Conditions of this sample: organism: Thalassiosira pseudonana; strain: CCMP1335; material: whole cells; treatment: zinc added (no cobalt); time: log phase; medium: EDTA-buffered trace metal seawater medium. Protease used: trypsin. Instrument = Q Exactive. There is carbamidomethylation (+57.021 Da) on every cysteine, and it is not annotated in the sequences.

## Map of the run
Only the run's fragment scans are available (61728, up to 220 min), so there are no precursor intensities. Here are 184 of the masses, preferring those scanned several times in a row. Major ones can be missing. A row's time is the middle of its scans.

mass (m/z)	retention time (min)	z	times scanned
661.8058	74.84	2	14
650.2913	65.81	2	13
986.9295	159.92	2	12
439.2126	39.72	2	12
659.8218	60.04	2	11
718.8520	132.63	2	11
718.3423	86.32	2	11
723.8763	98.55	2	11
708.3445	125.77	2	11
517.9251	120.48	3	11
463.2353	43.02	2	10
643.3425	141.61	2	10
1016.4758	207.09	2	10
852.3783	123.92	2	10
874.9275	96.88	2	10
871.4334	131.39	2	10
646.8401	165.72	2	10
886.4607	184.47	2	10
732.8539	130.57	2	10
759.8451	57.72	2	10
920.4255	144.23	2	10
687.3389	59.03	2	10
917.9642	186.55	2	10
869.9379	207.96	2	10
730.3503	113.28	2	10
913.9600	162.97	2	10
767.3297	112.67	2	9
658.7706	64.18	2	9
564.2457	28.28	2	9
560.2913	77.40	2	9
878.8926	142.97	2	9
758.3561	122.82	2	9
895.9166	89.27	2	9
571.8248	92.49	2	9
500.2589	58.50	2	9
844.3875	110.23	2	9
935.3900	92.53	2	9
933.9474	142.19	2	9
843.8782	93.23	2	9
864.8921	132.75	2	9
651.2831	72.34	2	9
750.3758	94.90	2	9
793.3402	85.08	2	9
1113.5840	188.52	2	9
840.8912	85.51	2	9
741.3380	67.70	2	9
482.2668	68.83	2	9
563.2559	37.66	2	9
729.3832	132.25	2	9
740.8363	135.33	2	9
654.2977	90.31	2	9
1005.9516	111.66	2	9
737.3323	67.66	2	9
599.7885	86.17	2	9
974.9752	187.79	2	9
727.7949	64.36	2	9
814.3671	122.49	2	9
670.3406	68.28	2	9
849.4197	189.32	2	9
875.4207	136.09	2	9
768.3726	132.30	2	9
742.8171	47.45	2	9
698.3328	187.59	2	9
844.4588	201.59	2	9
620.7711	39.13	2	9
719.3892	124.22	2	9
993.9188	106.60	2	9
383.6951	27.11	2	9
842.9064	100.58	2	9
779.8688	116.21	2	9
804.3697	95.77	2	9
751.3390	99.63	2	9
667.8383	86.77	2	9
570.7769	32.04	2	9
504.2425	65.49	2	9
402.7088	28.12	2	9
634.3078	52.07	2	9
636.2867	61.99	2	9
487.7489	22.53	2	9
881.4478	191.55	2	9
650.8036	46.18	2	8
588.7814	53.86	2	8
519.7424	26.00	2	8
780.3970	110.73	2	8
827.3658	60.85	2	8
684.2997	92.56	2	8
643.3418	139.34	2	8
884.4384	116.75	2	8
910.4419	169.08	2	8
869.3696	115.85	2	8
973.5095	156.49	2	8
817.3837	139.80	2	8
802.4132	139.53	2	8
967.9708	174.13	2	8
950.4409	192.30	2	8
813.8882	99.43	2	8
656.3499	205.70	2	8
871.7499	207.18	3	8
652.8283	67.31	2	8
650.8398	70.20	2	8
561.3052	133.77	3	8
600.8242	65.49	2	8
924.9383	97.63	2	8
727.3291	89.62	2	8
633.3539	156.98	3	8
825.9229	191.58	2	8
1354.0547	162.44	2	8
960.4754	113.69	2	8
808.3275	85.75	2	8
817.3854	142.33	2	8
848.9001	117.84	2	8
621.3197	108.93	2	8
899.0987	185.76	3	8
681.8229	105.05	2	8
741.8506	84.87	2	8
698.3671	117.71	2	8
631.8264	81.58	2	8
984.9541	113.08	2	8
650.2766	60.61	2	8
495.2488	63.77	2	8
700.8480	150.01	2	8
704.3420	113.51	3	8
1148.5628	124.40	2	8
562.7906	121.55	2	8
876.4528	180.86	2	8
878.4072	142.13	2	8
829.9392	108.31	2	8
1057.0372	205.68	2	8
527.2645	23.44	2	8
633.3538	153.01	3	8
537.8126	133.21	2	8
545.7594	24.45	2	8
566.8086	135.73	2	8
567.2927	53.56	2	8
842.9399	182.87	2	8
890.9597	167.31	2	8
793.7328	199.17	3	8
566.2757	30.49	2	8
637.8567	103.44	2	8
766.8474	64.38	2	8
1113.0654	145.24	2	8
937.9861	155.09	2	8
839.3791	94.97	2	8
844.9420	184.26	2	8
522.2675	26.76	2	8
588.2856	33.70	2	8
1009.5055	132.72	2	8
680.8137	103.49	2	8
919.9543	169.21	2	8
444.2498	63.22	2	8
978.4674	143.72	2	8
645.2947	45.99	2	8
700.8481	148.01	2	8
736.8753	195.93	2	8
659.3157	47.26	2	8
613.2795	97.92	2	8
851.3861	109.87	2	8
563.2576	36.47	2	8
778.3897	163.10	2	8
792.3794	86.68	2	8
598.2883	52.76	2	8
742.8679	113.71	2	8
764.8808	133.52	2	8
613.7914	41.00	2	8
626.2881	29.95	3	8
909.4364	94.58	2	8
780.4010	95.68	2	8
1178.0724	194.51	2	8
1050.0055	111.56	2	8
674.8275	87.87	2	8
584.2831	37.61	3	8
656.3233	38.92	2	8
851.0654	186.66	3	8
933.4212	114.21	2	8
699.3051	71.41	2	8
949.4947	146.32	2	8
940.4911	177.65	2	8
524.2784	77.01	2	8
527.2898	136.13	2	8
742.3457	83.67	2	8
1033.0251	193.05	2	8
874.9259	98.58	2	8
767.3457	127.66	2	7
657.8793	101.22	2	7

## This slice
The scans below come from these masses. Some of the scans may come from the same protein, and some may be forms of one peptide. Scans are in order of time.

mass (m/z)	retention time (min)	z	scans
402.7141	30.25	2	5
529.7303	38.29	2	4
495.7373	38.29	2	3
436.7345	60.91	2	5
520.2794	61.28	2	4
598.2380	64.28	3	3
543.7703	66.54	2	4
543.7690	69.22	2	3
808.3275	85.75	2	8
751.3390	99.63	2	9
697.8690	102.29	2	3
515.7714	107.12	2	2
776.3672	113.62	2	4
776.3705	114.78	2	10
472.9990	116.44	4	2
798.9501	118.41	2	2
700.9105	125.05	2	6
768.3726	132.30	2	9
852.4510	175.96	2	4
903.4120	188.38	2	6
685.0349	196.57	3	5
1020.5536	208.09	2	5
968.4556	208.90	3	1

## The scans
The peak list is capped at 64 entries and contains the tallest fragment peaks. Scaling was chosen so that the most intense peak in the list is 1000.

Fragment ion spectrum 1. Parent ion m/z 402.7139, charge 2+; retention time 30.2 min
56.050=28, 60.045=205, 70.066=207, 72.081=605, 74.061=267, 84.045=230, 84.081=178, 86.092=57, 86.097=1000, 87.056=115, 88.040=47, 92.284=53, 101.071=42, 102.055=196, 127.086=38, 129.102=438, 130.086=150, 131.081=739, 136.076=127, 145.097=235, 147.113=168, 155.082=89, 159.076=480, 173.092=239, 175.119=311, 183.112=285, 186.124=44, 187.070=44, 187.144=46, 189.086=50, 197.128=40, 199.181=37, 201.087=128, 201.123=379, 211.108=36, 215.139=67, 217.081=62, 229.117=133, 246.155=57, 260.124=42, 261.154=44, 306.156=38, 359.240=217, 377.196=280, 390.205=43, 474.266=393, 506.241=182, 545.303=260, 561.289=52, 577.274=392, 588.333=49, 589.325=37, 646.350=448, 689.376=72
Putative IDs:
- SATADIAR, 99%
Protein: H(+)-transporting two-sector ATPase (VAT2, B8CBV3, Thalassiosira pseudonana)
Peaks accounted for:
56.050=28 (?), 60.045=205 (a1), 70.066=207 (?), 72.081=605 (?), 74.061=267 (immonium T), 84.045=230 (?), 84.081=178 (?), 86.092=57 (?), 86.097=1000 (immonium L/I), 87.056=115 (?), 88.040=47 (immonium D), 92.284=53 (?), 101.071=42 (?), 102.055=196 (?), 127.086=38 (?), 129.102=438 (?), 130.086=150 (?), 131.081=739 (a2), 136.076=127 (?), 145.097=235 (int(AT-CO)), 147.113=168 (?), 155.082=89 (int(AT-H2O)), 159.076=480 (b2), 173.092=239 (int(AT)), 175.119=311 (y1), 183.112=285 (?), 186.124=44 (?), 187.070=44 (int(AD)), 187.144=46 (?), 189.086=50 (?), 197.128=40 (?), 199.181=37 (?), 201.087=128 (?), 201.123=379 (int(DI-CO)), 211.108=36 (?), 215.139=67 (?), 217.081=62 (?), 229.117=133 (int(DI)), 246.155=57 (y2), 260.124=42 (b3), 261.154=44 (?), 306.156=38 (?), 359.240=217 (y3), 377.196=280 (?), 390.205=43 (?), 474.266=393 (y4), 506.241=182 (?), 545.303=260 (y5), 561.289=52 (?), 577.274=392 (?), 588.333=49 (?), 589.325=37 (?), 646.350=448 (y6), 689.376=72 (?)

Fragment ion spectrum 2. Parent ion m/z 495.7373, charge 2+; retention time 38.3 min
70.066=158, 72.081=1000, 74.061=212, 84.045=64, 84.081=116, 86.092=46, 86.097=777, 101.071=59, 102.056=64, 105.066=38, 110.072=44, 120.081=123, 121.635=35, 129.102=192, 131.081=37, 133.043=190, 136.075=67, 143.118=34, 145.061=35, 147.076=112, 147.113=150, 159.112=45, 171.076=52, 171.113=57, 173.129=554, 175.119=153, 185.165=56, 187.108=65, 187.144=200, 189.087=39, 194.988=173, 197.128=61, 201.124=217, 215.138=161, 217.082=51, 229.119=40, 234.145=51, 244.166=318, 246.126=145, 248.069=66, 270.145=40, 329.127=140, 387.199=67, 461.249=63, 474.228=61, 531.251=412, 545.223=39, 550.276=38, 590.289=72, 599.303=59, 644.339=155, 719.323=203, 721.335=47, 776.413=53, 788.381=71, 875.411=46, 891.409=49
Putative IDs:
- VSCLGSPDR, 99%
Protein: H(+)-transporting two-sector ATPase (VAT2, B8CBV3, Thalassiosira pseudonana)
Peaks accounted for:
70.066=158 (immonium P), 72.081=1000 (immonium V), 74.061=212 (?), 84.045=64 (?), 84.081=116 (?), 86.092=46 (?), 86.097=777 (immonium L/I), 101.071=59 (?), 102.056=64 (?), 105.066=38 (?), 110.072=44 (?), 120.081=123 (?), 121.635=35 (?), 129.102=192 (?), 131.081=37 (?), 133.043=190 (immonium C(cam)), 136.075=67 (?), 143.118=34 (int(LG-CO)), 145.061=35 (int(GS)), 147.076=112 (?), 147.113=150 (?), 159.112=45 (a2), 171.076=52 (?), 171.113=57 (int(LG)), 173.129=554 (?), 175.119=153 (y1), 185.165=56 (?), 187.108=65 (b2), 187.144=200 (?), 189.087=39 (?), 194.988=173 (?), 197.128=61 (?), 201.124=217 (?), 215.138=161 (?), 217.082=51 (?), 229.119=40 (?), 234.145=51 (?), 244.166=318 (?), 246.126=145 (?), 248.069=66 (int(SC)), 270.145=40 (?), 329.127=140 (b3-H2O), 387.199=67 (y3), 461.249=63 (?), 474.228=61 (y4), 531.251=412 (y5), 545.223=39 (?), 550.276=38 (?), 590.289=72 (?), 599.303=59 (?), 644.339=155 (y6), 719.323=203 (?), 721.335=47 (?), 776.413=53 (?), 788.381=71 (?), 875.411=46 (?), 891.409=49 (y8)

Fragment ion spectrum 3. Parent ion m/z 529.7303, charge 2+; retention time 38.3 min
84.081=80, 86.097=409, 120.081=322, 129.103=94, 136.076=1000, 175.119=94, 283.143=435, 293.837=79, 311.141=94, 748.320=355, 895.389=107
Putative IDs:
- YFENSQDR, 90%
Protein: 30S ribosomal protein S21 (THAPSDRAFT_31446, B8BSD7, Thalassiosira pseudonana)
Peaks accounted for:
84.081=80 (?), 86.097=409 (?), 120.081=322 (immonium F), 129.103=94 (?), 136.076=1000 (immonium Y), 175.119=94 (y1), 283.143=435 (a2), 293.837=79 (?), 311.141=94 (b2), 748.320=355 (y6), 895.389=107 (y7)

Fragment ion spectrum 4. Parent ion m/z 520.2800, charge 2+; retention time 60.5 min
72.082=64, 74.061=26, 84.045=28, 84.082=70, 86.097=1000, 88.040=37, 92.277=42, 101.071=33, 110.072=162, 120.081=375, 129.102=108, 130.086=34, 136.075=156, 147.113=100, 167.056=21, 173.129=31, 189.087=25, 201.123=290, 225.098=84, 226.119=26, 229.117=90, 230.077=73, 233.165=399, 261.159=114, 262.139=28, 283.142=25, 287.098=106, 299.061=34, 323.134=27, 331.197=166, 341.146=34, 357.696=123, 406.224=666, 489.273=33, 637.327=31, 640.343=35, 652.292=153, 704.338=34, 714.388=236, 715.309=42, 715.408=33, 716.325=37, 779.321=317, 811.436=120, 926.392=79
Putative IDs: unknown

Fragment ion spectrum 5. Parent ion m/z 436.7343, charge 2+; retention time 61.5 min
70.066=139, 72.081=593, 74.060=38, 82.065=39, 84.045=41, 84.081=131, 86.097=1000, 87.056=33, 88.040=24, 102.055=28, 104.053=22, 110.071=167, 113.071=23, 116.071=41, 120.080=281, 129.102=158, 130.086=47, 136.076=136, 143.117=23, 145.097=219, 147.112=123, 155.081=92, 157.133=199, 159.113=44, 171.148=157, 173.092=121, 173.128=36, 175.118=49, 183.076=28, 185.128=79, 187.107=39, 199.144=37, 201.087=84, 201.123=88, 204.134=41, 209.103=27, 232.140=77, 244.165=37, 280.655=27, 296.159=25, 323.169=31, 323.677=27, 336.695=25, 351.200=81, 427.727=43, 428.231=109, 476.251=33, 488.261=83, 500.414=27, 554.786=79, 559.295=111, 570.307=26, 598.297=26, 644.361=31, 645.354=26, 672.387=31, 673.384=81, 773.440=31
Putative IDs:
- EALAHFGK, 99%
Protein: RL18, ribosomal protein 18, 60S large ribosomal subunit (RL18, B5YMU6, Thalassiosira pseudonana)
Peaks accounted for:
70.066=139 (?), 72.081=593 (?), 74.060=38 (?), 82.065=39 (?), 84.045=41 (immonium E-H2O), 84.081=131 (immonium K-NH3), 86.097=1000 (immonium L/I), 87.056=33 (?), 88.040=24 (?), 102.055=28 (a1), 104.053=22 (?), 110.071=167 (immonium H), 113.071=23 (?), 116.071=41 (?), 120.080=281 (immonium F), 129.102=158 (y1-H2O), 130.086=47 (y1-NH3), 136.076=136 (?), 143.117=23 (?), 145.097=219 (?), 147.112=123 (y1), 155.081=92 (?), 157.133=199 (int(AL-CO)), 159.113=44 (?), 171.148=157 (?), 173.092=121 (a2), 173.128=36 (?), 175.118=49 (?), 183.076=28 (b2-H2O), 185.128=79 (int(AL)), 187.107=39 (y2-NH3), 199.144=37 (?), 201.087=84 (b2), 201.123=88 (?), 204.134=41 (y2), 209.103=27 (int(AH)), 232.140=77 (?), 244.165=37 (?), 280.655=27 (?), 296.159=25 (b3-H2O), 323.169=31 (?), 323.677=27 (?), 336.695=25 (y6 2+), 351.200=81 (y3), 427.727=43 (precursor-H2O 2+), 428.231=109 (?), 476.251=33 (?), 488.261=83 (y4), 500.414=27 (?), 554.786=79 (?), 559.295=111 (y5), 570.307=26 (?), 598.297=26 (?), 644.361=31 (?), 645.354=26 (?), 672.387=31 (y6), 673.384=81 (?), 773.440=31 (?)

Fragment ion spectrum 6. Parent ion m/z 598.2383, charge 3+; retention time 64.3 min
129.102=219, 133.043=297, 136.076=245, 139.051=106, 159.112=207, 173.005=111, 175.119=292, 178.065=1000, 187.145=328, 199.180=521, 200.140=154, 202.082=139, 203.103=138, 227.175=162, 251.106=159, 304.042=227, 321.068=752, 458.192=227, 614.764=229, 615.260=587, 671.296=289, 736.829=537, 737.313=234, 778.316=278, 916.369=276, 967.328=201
Putative IDs:
- CCMLGNAAHCEQADR, 90%
Protein: 60S ribosomal protein L10A (RPL1, B8C5C3, Thalassiosira pseudonana)
Peaks accounted for:
129.102=219 (?), 133.043=297 (a1), 136.076=245 (?), 139.051=106 (?), 159.112=207 (?), 173.005=111 (?), 175.119=292 (y1), 178.065=1000 (?), 187.145=328 (?), 199.180=521 (?), 200.140=154 (?), 202.082=139 (?), 203.103=138 (?), 227.175=162 (?), 251.106=159 (?), 304.042=227 (?), 321.068=752 (b2), 458.192=227 (y7 2+), 614.764=229 (y11 2+), 615.260=587 (?), 671.296=289 (y12 2+), 736.829=537 (y13 2+), 737.313=234 (?), 778.316=278 (y6), 916.369=276 (?), 967.328=201 (?)

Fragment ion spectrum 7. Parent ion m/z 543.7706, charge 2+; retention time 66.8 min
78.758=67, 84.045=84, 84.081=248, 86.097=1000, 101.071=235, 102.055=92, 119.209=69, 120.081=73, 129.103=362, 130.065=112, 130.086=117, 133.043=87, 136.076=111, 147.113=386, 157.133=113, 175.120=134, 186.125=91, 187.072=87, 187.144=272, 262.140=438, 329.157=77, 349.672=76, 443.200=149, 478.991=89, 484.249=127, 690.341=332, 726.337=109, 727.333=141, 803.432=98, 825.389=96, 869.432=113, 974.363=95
Putative IDs:
- RGDNPWVDK, 99%
Protein: Elongation factor Tu, chloroplastic (tufA, A0T100, Thalassiosira pseudonana)
Peaks accounted for:
78.758=67 (?), 84.045=84 (?), 84.081=248 (immonium K-NH3), 86.097=1000 (?), 101.071=235 (?), 102.055=92 (?), 119.209=69 (?), 120.081=73 (?), 129.103=362 (y1-H2O), 130.065=112 (?), 130.086=117 (y1-NH3), 133.043=87 (?), 136.076=111 (?), 147.113=386 (y1), 157.133=113 (?), 175.120=134 (?), 186.125=91 (?), 187.072=87 (?), 187.144=272 (?), 262.140=438 (y2), 329.157=77 (b3), 349.672=76 (?), 443.200=149 (b4), 478.991=89 (?), 484.249=127 (?), 690.341=332 (?), 726.337=109 (b6), 727.333=141 (?), 803.432=98 (?), 825.389=96 (?), 869.432=113 (?), 974.363=95 (?)

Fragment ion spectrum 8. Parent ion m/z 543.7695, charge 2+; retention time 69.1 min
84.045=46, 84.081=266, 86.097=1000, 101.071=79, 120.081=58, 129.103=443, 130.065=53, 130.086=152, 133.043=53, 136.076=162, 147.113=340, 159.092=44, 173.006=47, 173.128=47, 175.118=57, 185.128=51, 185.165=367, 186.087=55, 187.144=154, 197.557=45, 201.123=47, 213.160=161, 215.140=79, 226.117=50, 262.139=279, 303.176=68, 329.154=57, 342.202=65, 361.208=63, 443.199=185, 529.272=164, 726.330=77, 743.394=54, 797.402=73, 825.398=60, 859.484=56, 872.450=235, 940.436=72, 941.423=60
The same precursor as scan 7, but 2 min later. Recurring here: that scan's b3, b4, b6, y1 and y2.
Putative IDs:
- RGDNPWVDK, 99%
Protein: Elongation factor Tu, chloroplastic (tufA, A0T100, Thalassiosira pseudonana)
Peaks accounted for:
84.045=46 (?), 84.081=266 (immonium K-NH3), 86.097=1000 (?), 101.071=79 (?), 120.081=58 (?), 129.103=443 (y1-H2O), 130.065=53 (?), 130.086=152 (y1-NH3), 133.043=53 (?), 136.076=162 (?), 147.113=340 (y1), 159.092=44 (immonium W), 173.006=47 (?), 173.128=47 (?), 175.118=57 (?), 185.128=51 (?), 185.165=367 (?), 186.087=55 (?), 187.144=154 (?), 197.557=45 (?), 201.123=47 (?), 213.160=161 (?), 215.140=79 (?), 226.117=50 (?), 262.139=279 (y2), 303.176=68 (?), 329.154=57 (b3), 342.202=65 (?), 361.208=63 (y3), 443.199=185 (b4), 529.272=164 (y4-H2O), 726.330=77 (b6), 743.394=54 (?), 797.402=73 (a7), 825.398=60 (b7), 859.484=56 (?), 872.450=235 (?), 940.436=72 (?), 941.423=60 (?)

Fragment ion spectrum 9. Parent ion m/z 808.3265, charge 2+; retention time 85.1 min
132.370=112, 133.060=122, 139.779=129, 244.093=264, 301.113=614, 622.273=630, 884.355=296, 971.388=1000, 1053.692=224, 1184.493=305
Putative IDs:
- DQGMNVSMMGDSTSR, 90%
Protein: H(+)-transporting two-sector ATPase (VAT2, B8CBV3, Thalassiosira pseudonana)
Peaks accounted for:
132.370=112 (?), 133.060=122 (?), 139.779=129 (?), 244.093=264 (b2), 301.113=614 (b3), 622.273=630 (y6), 884.355=296 (y8), 971.388=1000 (y9), 1053.692=224 (?), 1184.493=305 (y11)

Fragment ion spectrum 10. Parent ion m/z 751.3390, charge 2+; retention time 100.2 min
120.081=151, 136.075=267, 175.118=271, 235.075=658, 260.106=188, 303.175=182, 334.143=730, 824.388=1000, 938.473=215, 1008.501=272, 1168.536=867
Putative IDs:
- M[Oxidation]SVCAISFTENAR, 90%
Protein: RL18, ribosomal protein 18, 60S large ribosomal subunit (RL18, B5YMU6, Thalassiosira pseudonana)
Peaks accounted for:
120.081=151 (immonium F), 136.075=267 (?), 175.118=271 (y1), 235.075=658 (b2), 260.106=188 (int(VC)), 303.175=182 (?), 334.143=730 (b3), 824.388=1000 (y7), 938.473=215 (?), 1008.501=272 (y9), 1168.536=867 (y10)

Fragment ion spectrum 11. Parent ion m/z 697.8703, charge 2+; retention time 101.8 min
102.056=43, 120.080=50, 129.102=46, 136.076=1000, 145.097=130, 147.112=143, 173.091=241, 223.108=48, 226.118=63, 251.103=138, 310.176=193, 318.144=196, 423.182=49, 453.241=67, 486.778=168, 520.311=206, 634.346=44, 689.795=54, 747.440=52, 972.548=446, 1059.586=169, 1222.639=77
Putative IDs:
- ATYSPQLNPIYK, 99%
Protein: Cytochrome c oxidase subunit 1 (cox1, A0A8F0WFL2, Thalassiosira pseudonana)
Peaks accounted for:
102.056=43 (?), 120.080=50 (?), 129.102=46 (y1-H2O), 136.076=1000 (immonium Y), 145.097=130 (a2), 147.112=143 (y1), 173.091=241 (b2), 223.108=48 (int(YS-CO)), 226.118=63 (int(PQ)), 251.103=138 (int(YS)), 310.176=193 (y2), 318.144=196 (b3-H2O), 423.182=49 (b4), 453.241=67 (int(PQLN)), 486.778=168 (y8 2+), 520.311=206 (y4), 634.346=44 (y5), 689.795=54 (?), 747.440=52 (y6), 972.548=446 (y8), 1059.586=169 (y9), 1222.639=77 (y10)

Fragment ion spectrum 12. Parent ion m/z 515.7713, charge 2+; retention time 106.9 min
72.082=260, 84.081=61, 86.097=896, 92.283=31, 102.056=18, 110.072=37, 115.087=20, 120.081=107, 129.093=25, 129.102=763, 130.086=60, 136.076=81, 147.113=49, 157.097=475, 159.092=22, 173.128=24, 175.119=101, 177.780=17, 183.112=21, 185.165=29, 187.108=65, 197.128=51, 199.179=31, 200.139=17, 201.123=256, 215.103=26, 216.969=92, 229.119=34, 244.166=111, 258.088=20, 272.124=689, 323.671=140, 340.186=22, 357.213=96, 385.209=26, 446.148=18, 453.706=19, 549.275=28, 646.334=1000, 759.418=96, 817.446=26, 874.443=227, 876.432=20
Putative IDs:
- GVDIPCLTR, 99%
Protein: H(+)-transporting two-sector ATPase (VAT2, B8CBV3, Thalassiosira pseudonana)
Peaks accounted for:
72.082=260 (immonium V), 84.081=61 (?), 86.097=896 (immonium L/I), 92.283=31 (?), 102.056=18 (?), 110.072=37 (?), 115.087=20 (?), 120.081=107 (?), 129.093=25 (?), 129.102=763 (a2), 130.086=60 (?), 136.076=81 (?), 147.113=49 (?), 157.097=475 (b2), 159.092=22 (?), 173.128=24 (?), 175.119=101 (y1), 177.780=17 (?), 183.112=21 (?), 185.165=29 (?), 187.108=65 (int(VD-CO)), 197.128=51 (?), 199.179=31 (?), 200.139=17 (?), 201.123=256 (int(DI-CO)), 215.103=26 (int(VD)), 216.969=92 (?), 229.119=34 (int(DI)), 244.166=111 (?), 258.088=20 (int(PC)), 272.124=689 (b3), 323.671=140 (y5 2+), 340.186=22 (?), 357.213=96 (a4), 385.209=26 (b4), 446.148=18 (?), 453.706=19 (?), 549.275=28 (y4), 646.334=1000 (y5), 759.418=96 (y6), 817.446=26 (?), 874.443=227 (y7), 876.432=20 (?)

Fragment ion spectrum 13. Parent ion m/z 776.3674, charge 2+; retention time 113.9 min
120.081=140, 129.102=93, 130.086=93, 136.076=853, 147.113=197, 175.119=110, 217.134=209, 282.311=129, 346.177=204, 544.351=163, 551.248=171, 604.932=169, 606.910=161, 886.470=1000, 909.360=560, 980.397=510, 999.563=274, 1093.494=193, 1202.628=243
Putative IDs:
- FPTLLAGGEDM[Oxidation]QEK, 99%
Protein: 60S ribosomal protein L10A (RPL1, B8C5C3, Thalassiosira pseudonana)
Peaks accounted for:
120.081=140 (immonium F), 129.102=93 (y1-H2O), 130.086=93 (y1-NH3), 136.076=853 (?), 147.113=197 (y1), 175.119=110 (?), 217.134=209 (a2), 282.311=129 (?), 346.177=204 (b3), 544.351=163 (?), 551.248=171 (y4), 604.932=169 (?), 606.910=161 (?), 886.470=1000 (b9), 909.360=560 (y8), 980.397=510 (y9), 999.563=274 (?), 1093.494=193 (y10), 1202.628=243 (?)

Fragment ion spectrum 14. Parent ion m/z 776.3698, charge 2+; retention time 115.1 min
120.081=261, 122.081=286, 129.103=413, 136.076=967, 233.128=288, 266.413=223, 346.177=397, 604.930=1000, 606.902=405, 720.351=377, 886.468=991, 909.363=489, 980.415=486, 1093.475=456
The same precursor as scan 13. Shared peaks include that scan's b3, b9, y8 and y10.
Putative IDs:
- FPTLLAGGEDM[Oxidation]QEK, 90%
Protein: 60S ribosomal protein L10A (RPL1, B8C5C3, Thalassiosira pseudonana)
Peaks accounted for:
120.081=261 (immonium F), 122.081=286 (?), 129.103=413 (y1-H2O), 136.076=967 (?), 233.128=288 (?), 266.413=223 (?), 346.177=397 (b3), 604.930=1000 (?), 606.902=405 (?), 720.351=377 (?), 886.468=991 (b9), 909.363=489 (y8), 980.415=486 (?), 1093.475=456 (y10)

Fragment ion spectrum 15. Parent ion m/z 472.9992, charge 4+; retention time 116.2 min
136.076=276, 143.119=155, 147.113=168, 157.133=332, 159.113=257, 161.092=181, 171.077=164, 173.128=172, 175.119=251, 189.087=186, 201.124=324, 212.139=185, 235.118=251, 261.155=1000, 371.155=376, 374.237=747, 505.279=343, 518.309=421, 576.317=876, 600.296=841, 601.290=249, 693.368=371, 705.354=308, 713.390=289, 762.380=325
Putative IDs:
- TSVTNPHAYDGVKPFVR selected as M+1, 90%
Protein: RL18, ribosomal protein 18, 60S large ribosomal subunit (RL18, B5YMU6, Thalassiosira pseudonana)
Peaks accounted for:
136.076=276 (immonium Y), 143.119=155 (?), 147.113=168 (?), 157.133=332 (?), 159.113=257 (?), 161.092=181 (a2), 171.077=164 (b2-H2O), 173.128=172 (?), 175.119=251 (y1), 189.087=186 (b2), 201.124=324 (?), 212.139=185 (?), 235.118=251 (?), 261.155=1000 (?), 371.155=376 (?), 374.237=747 (?), 505.279=343 (?), 518.309=421 (y4), 576.317=876 (y10 2+), 600.296=841 (b6), 601.290=249 (?), 693.368=371 (y12 2+), 705.354=308 (?), 713.390=289 (?), 762.380=325 (?)

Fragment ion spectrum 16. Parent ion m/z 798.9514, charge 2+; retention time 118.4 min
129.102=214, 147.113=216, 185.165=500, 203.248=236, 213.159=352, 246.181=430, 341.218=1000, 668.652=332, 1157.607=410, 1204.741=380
Putative IDs:
- IVQVNNDENILVVK, 90%
Protein: Large ribosomal subunit protein uL3c (rpl3, A0T0X2, Thalassiosira pseudonana)
Peaks accounted for:
129.102=214 (y1-H2O), 147.113=216 (y1), 185.165=500 (a2), 203.248=236 (?), 213.159=352 (b2), 246.181=430 (y2), 341.218=1000 (b3), 668.652=332 (?), 1157.607=410 (y10), 1204.741=380 (?)

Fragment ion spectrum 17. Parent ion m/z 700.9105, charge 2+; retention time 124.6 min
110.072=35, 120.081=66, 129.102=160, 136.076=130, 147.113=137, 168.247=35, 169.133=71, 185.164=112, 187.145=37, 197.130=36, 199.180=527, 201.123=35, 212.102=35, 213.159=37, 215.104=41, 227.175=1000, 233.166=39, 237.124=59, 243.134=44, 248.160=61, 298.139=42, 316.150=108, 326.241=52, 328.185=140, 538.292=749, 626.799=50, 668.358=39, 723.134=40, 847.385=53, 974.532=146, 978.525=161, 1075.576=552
Putative IDs:
- ILVPPNVYGTVTK, 99%
Protein: H(+)-transporting two-sector ATPase (VAT2, B8CBV3, Thalassiosira pseudonana)
Peaks accounted for:
110.072=35 (?), 120.081=66 (?), 129.102=160 (y1-H2O), 136.076=130 (immonium Y), 147.113=137 (y1), 168.247=35 (?), 169.133=71 (int(VP-CO)), 185.164=112 (int(LV-CO)), 187.145=37 (?), 197.130=36 (int(VP)), 199.180=527 (a2), 201.123=35 (int(TV)), 212.102=35 (int(PN)), 213.159=37 (int(LV)), 215.104=41 (?), 227.175=1000 (b2), 233.166=39 (?), 237.124=59 (?), 243.134=44 (?), 248.160=61 (y2), 298.139=42 (?), 316.150=108 (?), 326.241=52 (b3), 328.185=140 (?), 538.292=749 (y10 2+), 626.799=50 (?), 668.358=39 (y6), 723.134=40 (?), 847.385=53 (?), 974.532=146 (?), 978.525=161 (y9), 1075.576=552 (y10)

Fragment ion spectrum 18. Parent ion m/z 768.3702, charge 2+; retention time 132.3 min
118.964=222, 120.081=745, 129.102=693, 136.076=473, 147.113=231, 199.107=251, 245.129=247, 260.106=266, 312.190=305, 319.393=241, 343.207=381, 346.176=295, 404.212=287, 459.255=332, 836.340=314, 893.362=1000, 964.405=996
Against scan 13, the neutral mass is about 15.99 Da lighter. Recurring here: that scan's b3 and y1. Moved by the same mass: that scan's y8 to 893.362, y9 to 964.405.
Putative IDs:
- FPTLLAGGEDMQEK, 99%
Protein: 60S ribosomal protein L10A (RPL1, B8C5C3, Thalassiosira pseudonana)
Peaks accounted for:
118.964=222 (?), 120.081=745 (immonium F), 129.102=693 (y1-H2O), 136.076=473 (?), 147.113=231 (y1), 199.107=251 (int(PT)), 245.129=247 (b2), 260.106=266 (int(MQ)), 312.190=305 (int(PTL)), 319.393=241 (?), 343.207=381 (?), 346.176=295 (b3), 404.212=287 (y3), 459.255=332 (b4), 836.340=314 (y7), 893.362=1000 (y8), 964.405=996 (y9)

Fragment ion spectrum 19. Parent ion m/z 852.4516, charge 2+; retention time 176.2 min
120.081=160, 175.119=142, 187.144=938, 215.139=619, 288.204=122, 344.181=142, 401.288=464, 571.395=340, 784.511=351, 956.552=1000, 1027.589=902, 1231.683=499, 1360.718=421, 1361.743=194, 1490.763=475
Putative IDs:
- TLEEGFAGDNVGILLR, 99%
Protein: Elongation factor Tu, chloroplastic (tufA, A0T100, Thalassiosira pseudonana)
Peaks accounted for:
120.081=160 (immonium F), 175.119=142 (y1), 187.144=938 (a2), 215.139=619 (b2), 288.204=122 (y2), 344.181=142 (b3), 401.288=464 (y3), 571.395=340 (y5), 784.511=351 (y7), 956.552=1000 (y9), 1027.589=902 (y10), 1231.683=499 (y12), 1360.718=421 (y13), 1361.743=194 (?), 1490.763=475 (?)

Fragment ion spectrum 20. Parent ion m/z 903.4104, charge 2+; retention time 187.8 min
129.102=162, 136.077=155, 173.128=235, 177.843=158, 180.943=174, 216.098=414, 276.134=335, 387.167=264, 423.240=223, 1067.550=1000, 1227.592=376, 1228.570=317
Putative IDs:
- SQSEFCPTLFADFTR, 90%
Protein: Desulfoferrodoxin ferrous iron-binding domain-containing protein (THAPS_10823, B5YLL5, Thalassiosira pseudonana)
Peaks accounted for:
129.102=162 (?), 136.077=155 (?), 173.128=235 (?), 177.843=158 (?), 180.943=174 (?), 216.098=414 (b2), 276.134=335 (?), 387.167=264 (?), 423.240=223 (y3), 1067.550=1000 (y9), 1227.592=376 (y10), 1228.570=317 (?)

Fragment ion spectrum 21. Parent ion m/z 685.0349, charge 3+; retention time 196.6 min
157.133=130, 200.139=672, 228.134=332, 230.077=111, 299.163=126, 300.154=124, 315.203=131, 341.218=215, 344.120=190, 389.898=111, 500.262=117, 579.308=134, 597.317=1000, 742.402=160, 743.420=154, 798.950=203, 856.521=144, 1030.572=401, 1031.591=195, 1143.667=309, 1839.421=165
Putative IDs: no peptide assigned

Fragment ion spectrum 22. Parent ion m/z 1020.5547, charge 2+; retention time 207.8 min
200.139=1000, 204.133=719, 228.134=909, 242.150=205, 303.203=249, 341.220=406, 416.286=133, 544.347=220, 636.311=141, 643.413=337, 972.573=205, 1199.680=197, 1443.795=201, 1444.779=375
Putative IDs:
- NILQQEDNLSEIVQLVGK, 99%
Protein: H(+)-transporting two-sector ATPase (VAT2, B8CBV3, Thalassiosira pseudonana)
Peaks accounted for:
200.139=1000 (a2), 204.133=719 (y2), 228.134=909 (b2), 242.150=205 (int(LQ)), 303.203=249 (y3), 341.220=406 (b3), 416.286=133 (y4), 544.347=220 (y5), 636.311=141 (?), 643.413=337 (y6), 972.573=205 (y9), 1199.680=197 (y11), 1443.795=201 (y13), 1444.779=375 (?)

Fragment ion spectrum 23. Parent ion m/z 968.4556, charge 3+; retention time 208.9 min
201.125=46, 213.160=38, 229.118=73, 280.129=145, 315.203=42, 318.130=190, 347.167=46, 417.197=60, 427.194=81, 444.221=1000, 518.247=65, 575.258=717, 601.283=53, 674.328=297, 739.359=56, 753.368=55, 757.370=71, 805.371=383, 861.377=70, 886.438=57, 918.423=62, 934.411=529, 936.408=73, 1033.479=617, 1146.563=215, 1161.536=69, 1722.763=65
Putative IDs:
- TTDVTGSIEQFTADDGTIVEM[Oxidation]VMPGDR selected as M+2, 85%
Protein: Elongation factor Tu, chloroplastic (tufA, A0T100, Thalassiosira pseudonana)
Peaks accounted for:
201.125=46 (int(VT)), 213.160=38 (int(IV)), 229.118=73 (int(VE)), 280.129=145 (?), 315.203=42 (?), 318.130=190 (b3), 347.167=46 (y3), 417.197=60 (b4), 427.194=81 (y4-NH3), 444.221=1000 (y4), 518.247=65 (b5), 575.258=717 (?), 601.283=53 (?), 674.328=297 (y6), 739.359=56 (?), 753.368=55 (?), 757.370=71 (b8-H2O), 805.371=383 (?), 861.377=70 (?), 886.438=57 (?), 918.423=62 (?), 934.411=529 (?), 936.408=73 (?), 1033.479=617 (?), 1146.563=215 (?), 1161.536=69 (b11-H2O), 1722.763=65 (y16)

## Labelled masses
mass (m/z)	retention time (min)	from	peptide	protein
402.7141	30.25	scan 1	SATADIAR	VAT2
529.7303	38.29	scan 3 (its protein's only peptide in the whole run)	YFENSQDR	30S ribosomal protein S21 (B8BSD7) (rests on one peptide)
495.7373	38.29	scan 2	VSCLGSPDR	VAT2
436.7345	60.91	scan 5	EALAHFGK	RL18
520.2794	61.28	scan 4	unassigned	-
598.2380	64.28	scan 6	CCMLGNAAHCEQADR	RPL1
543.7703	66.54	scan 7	RGDNPWVDK	tufA
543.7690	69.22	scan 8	RGDNPWVDK	tufA
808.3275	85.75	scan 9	DQGMNVSMMGDSTSR	VAT2
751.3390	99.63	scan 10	M[Oxidation]SVCAISFTENAR	RL18
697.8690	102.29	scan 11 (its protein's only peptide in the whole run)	ATYSPQLNPIYK	cox1 (rests on one peptide)
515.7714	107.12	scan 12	GVDIPCLTR	VAT2
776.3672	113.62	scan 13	FPTLLAGGEDM[Oxidation]QEK	RPL1
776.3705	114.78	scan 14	FPTLLAGGEDM[Oxidation]QEK	RPL1
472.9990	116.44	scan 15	TSVTNPHAYDGVKPFVR selected as M+1	RL18
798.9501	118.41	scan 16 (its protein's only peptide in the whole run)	IVQVNNDENILVVK	rpl3 (rests on one peptide)
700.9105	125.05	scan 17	ILVPPNVYGTVTK	VAT2
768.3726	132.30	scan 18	FPTLLAGGEDMQEK	RPL1
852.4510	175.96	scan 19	TLEEGFAGDNVGILLR	tufA
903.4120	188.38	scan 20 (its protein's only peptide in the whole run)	SQSEFCPTLFADFTR	Desulfoferrodoxin ferrous iron-binding domain-containing protein (B5YLL5) (rests on one peptide)
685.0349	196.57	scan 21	unassigned	-
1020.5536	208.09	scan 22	NILQQEDNLSEIVQLVGK	VAT2
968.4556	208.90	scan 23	TTDVTGSIEQFTADDGTIVEM[Oxidation]VMPGDR selected as M+2	tufA

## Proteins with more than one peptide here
- Scans 1, 2, 9, 12, 17 and 22: 6 peptides of H(+)-transporting two-sector ATPase (VAT2, B8CBV3, Thalassiosira pseudonana). These scans cover residues 113-121, 158-170, 343-357, 396-404, 485-502 and 594-601 of its 621 residues.
- Scans 5, 10 and 15: 3 peptides of RL18, ribosomal protein 18, 60S large ribosomal subunit (RL18, B5YMU6, Thalassiosira pseudonana). These scans cover residues 99-111, 147-154 and 156-172 of its 192 residues.
- Scans 6, 13, 14 and 18: 2 peptides of 60S ribosomal protein L10A (RPL1, B8C5C3, Thalassiosira pseudonana). These scans cover residues 77-91 and 146-159 of its 230 residues.
- Scans 7, 8, 19 and 23: 3 peptides of Elongation factor Tu, chloroplastic (tufA, A0T100, Thalassiosira pseudonana). These scans cover residues 190-198, 275-290 and 345-371 of its 409 residues.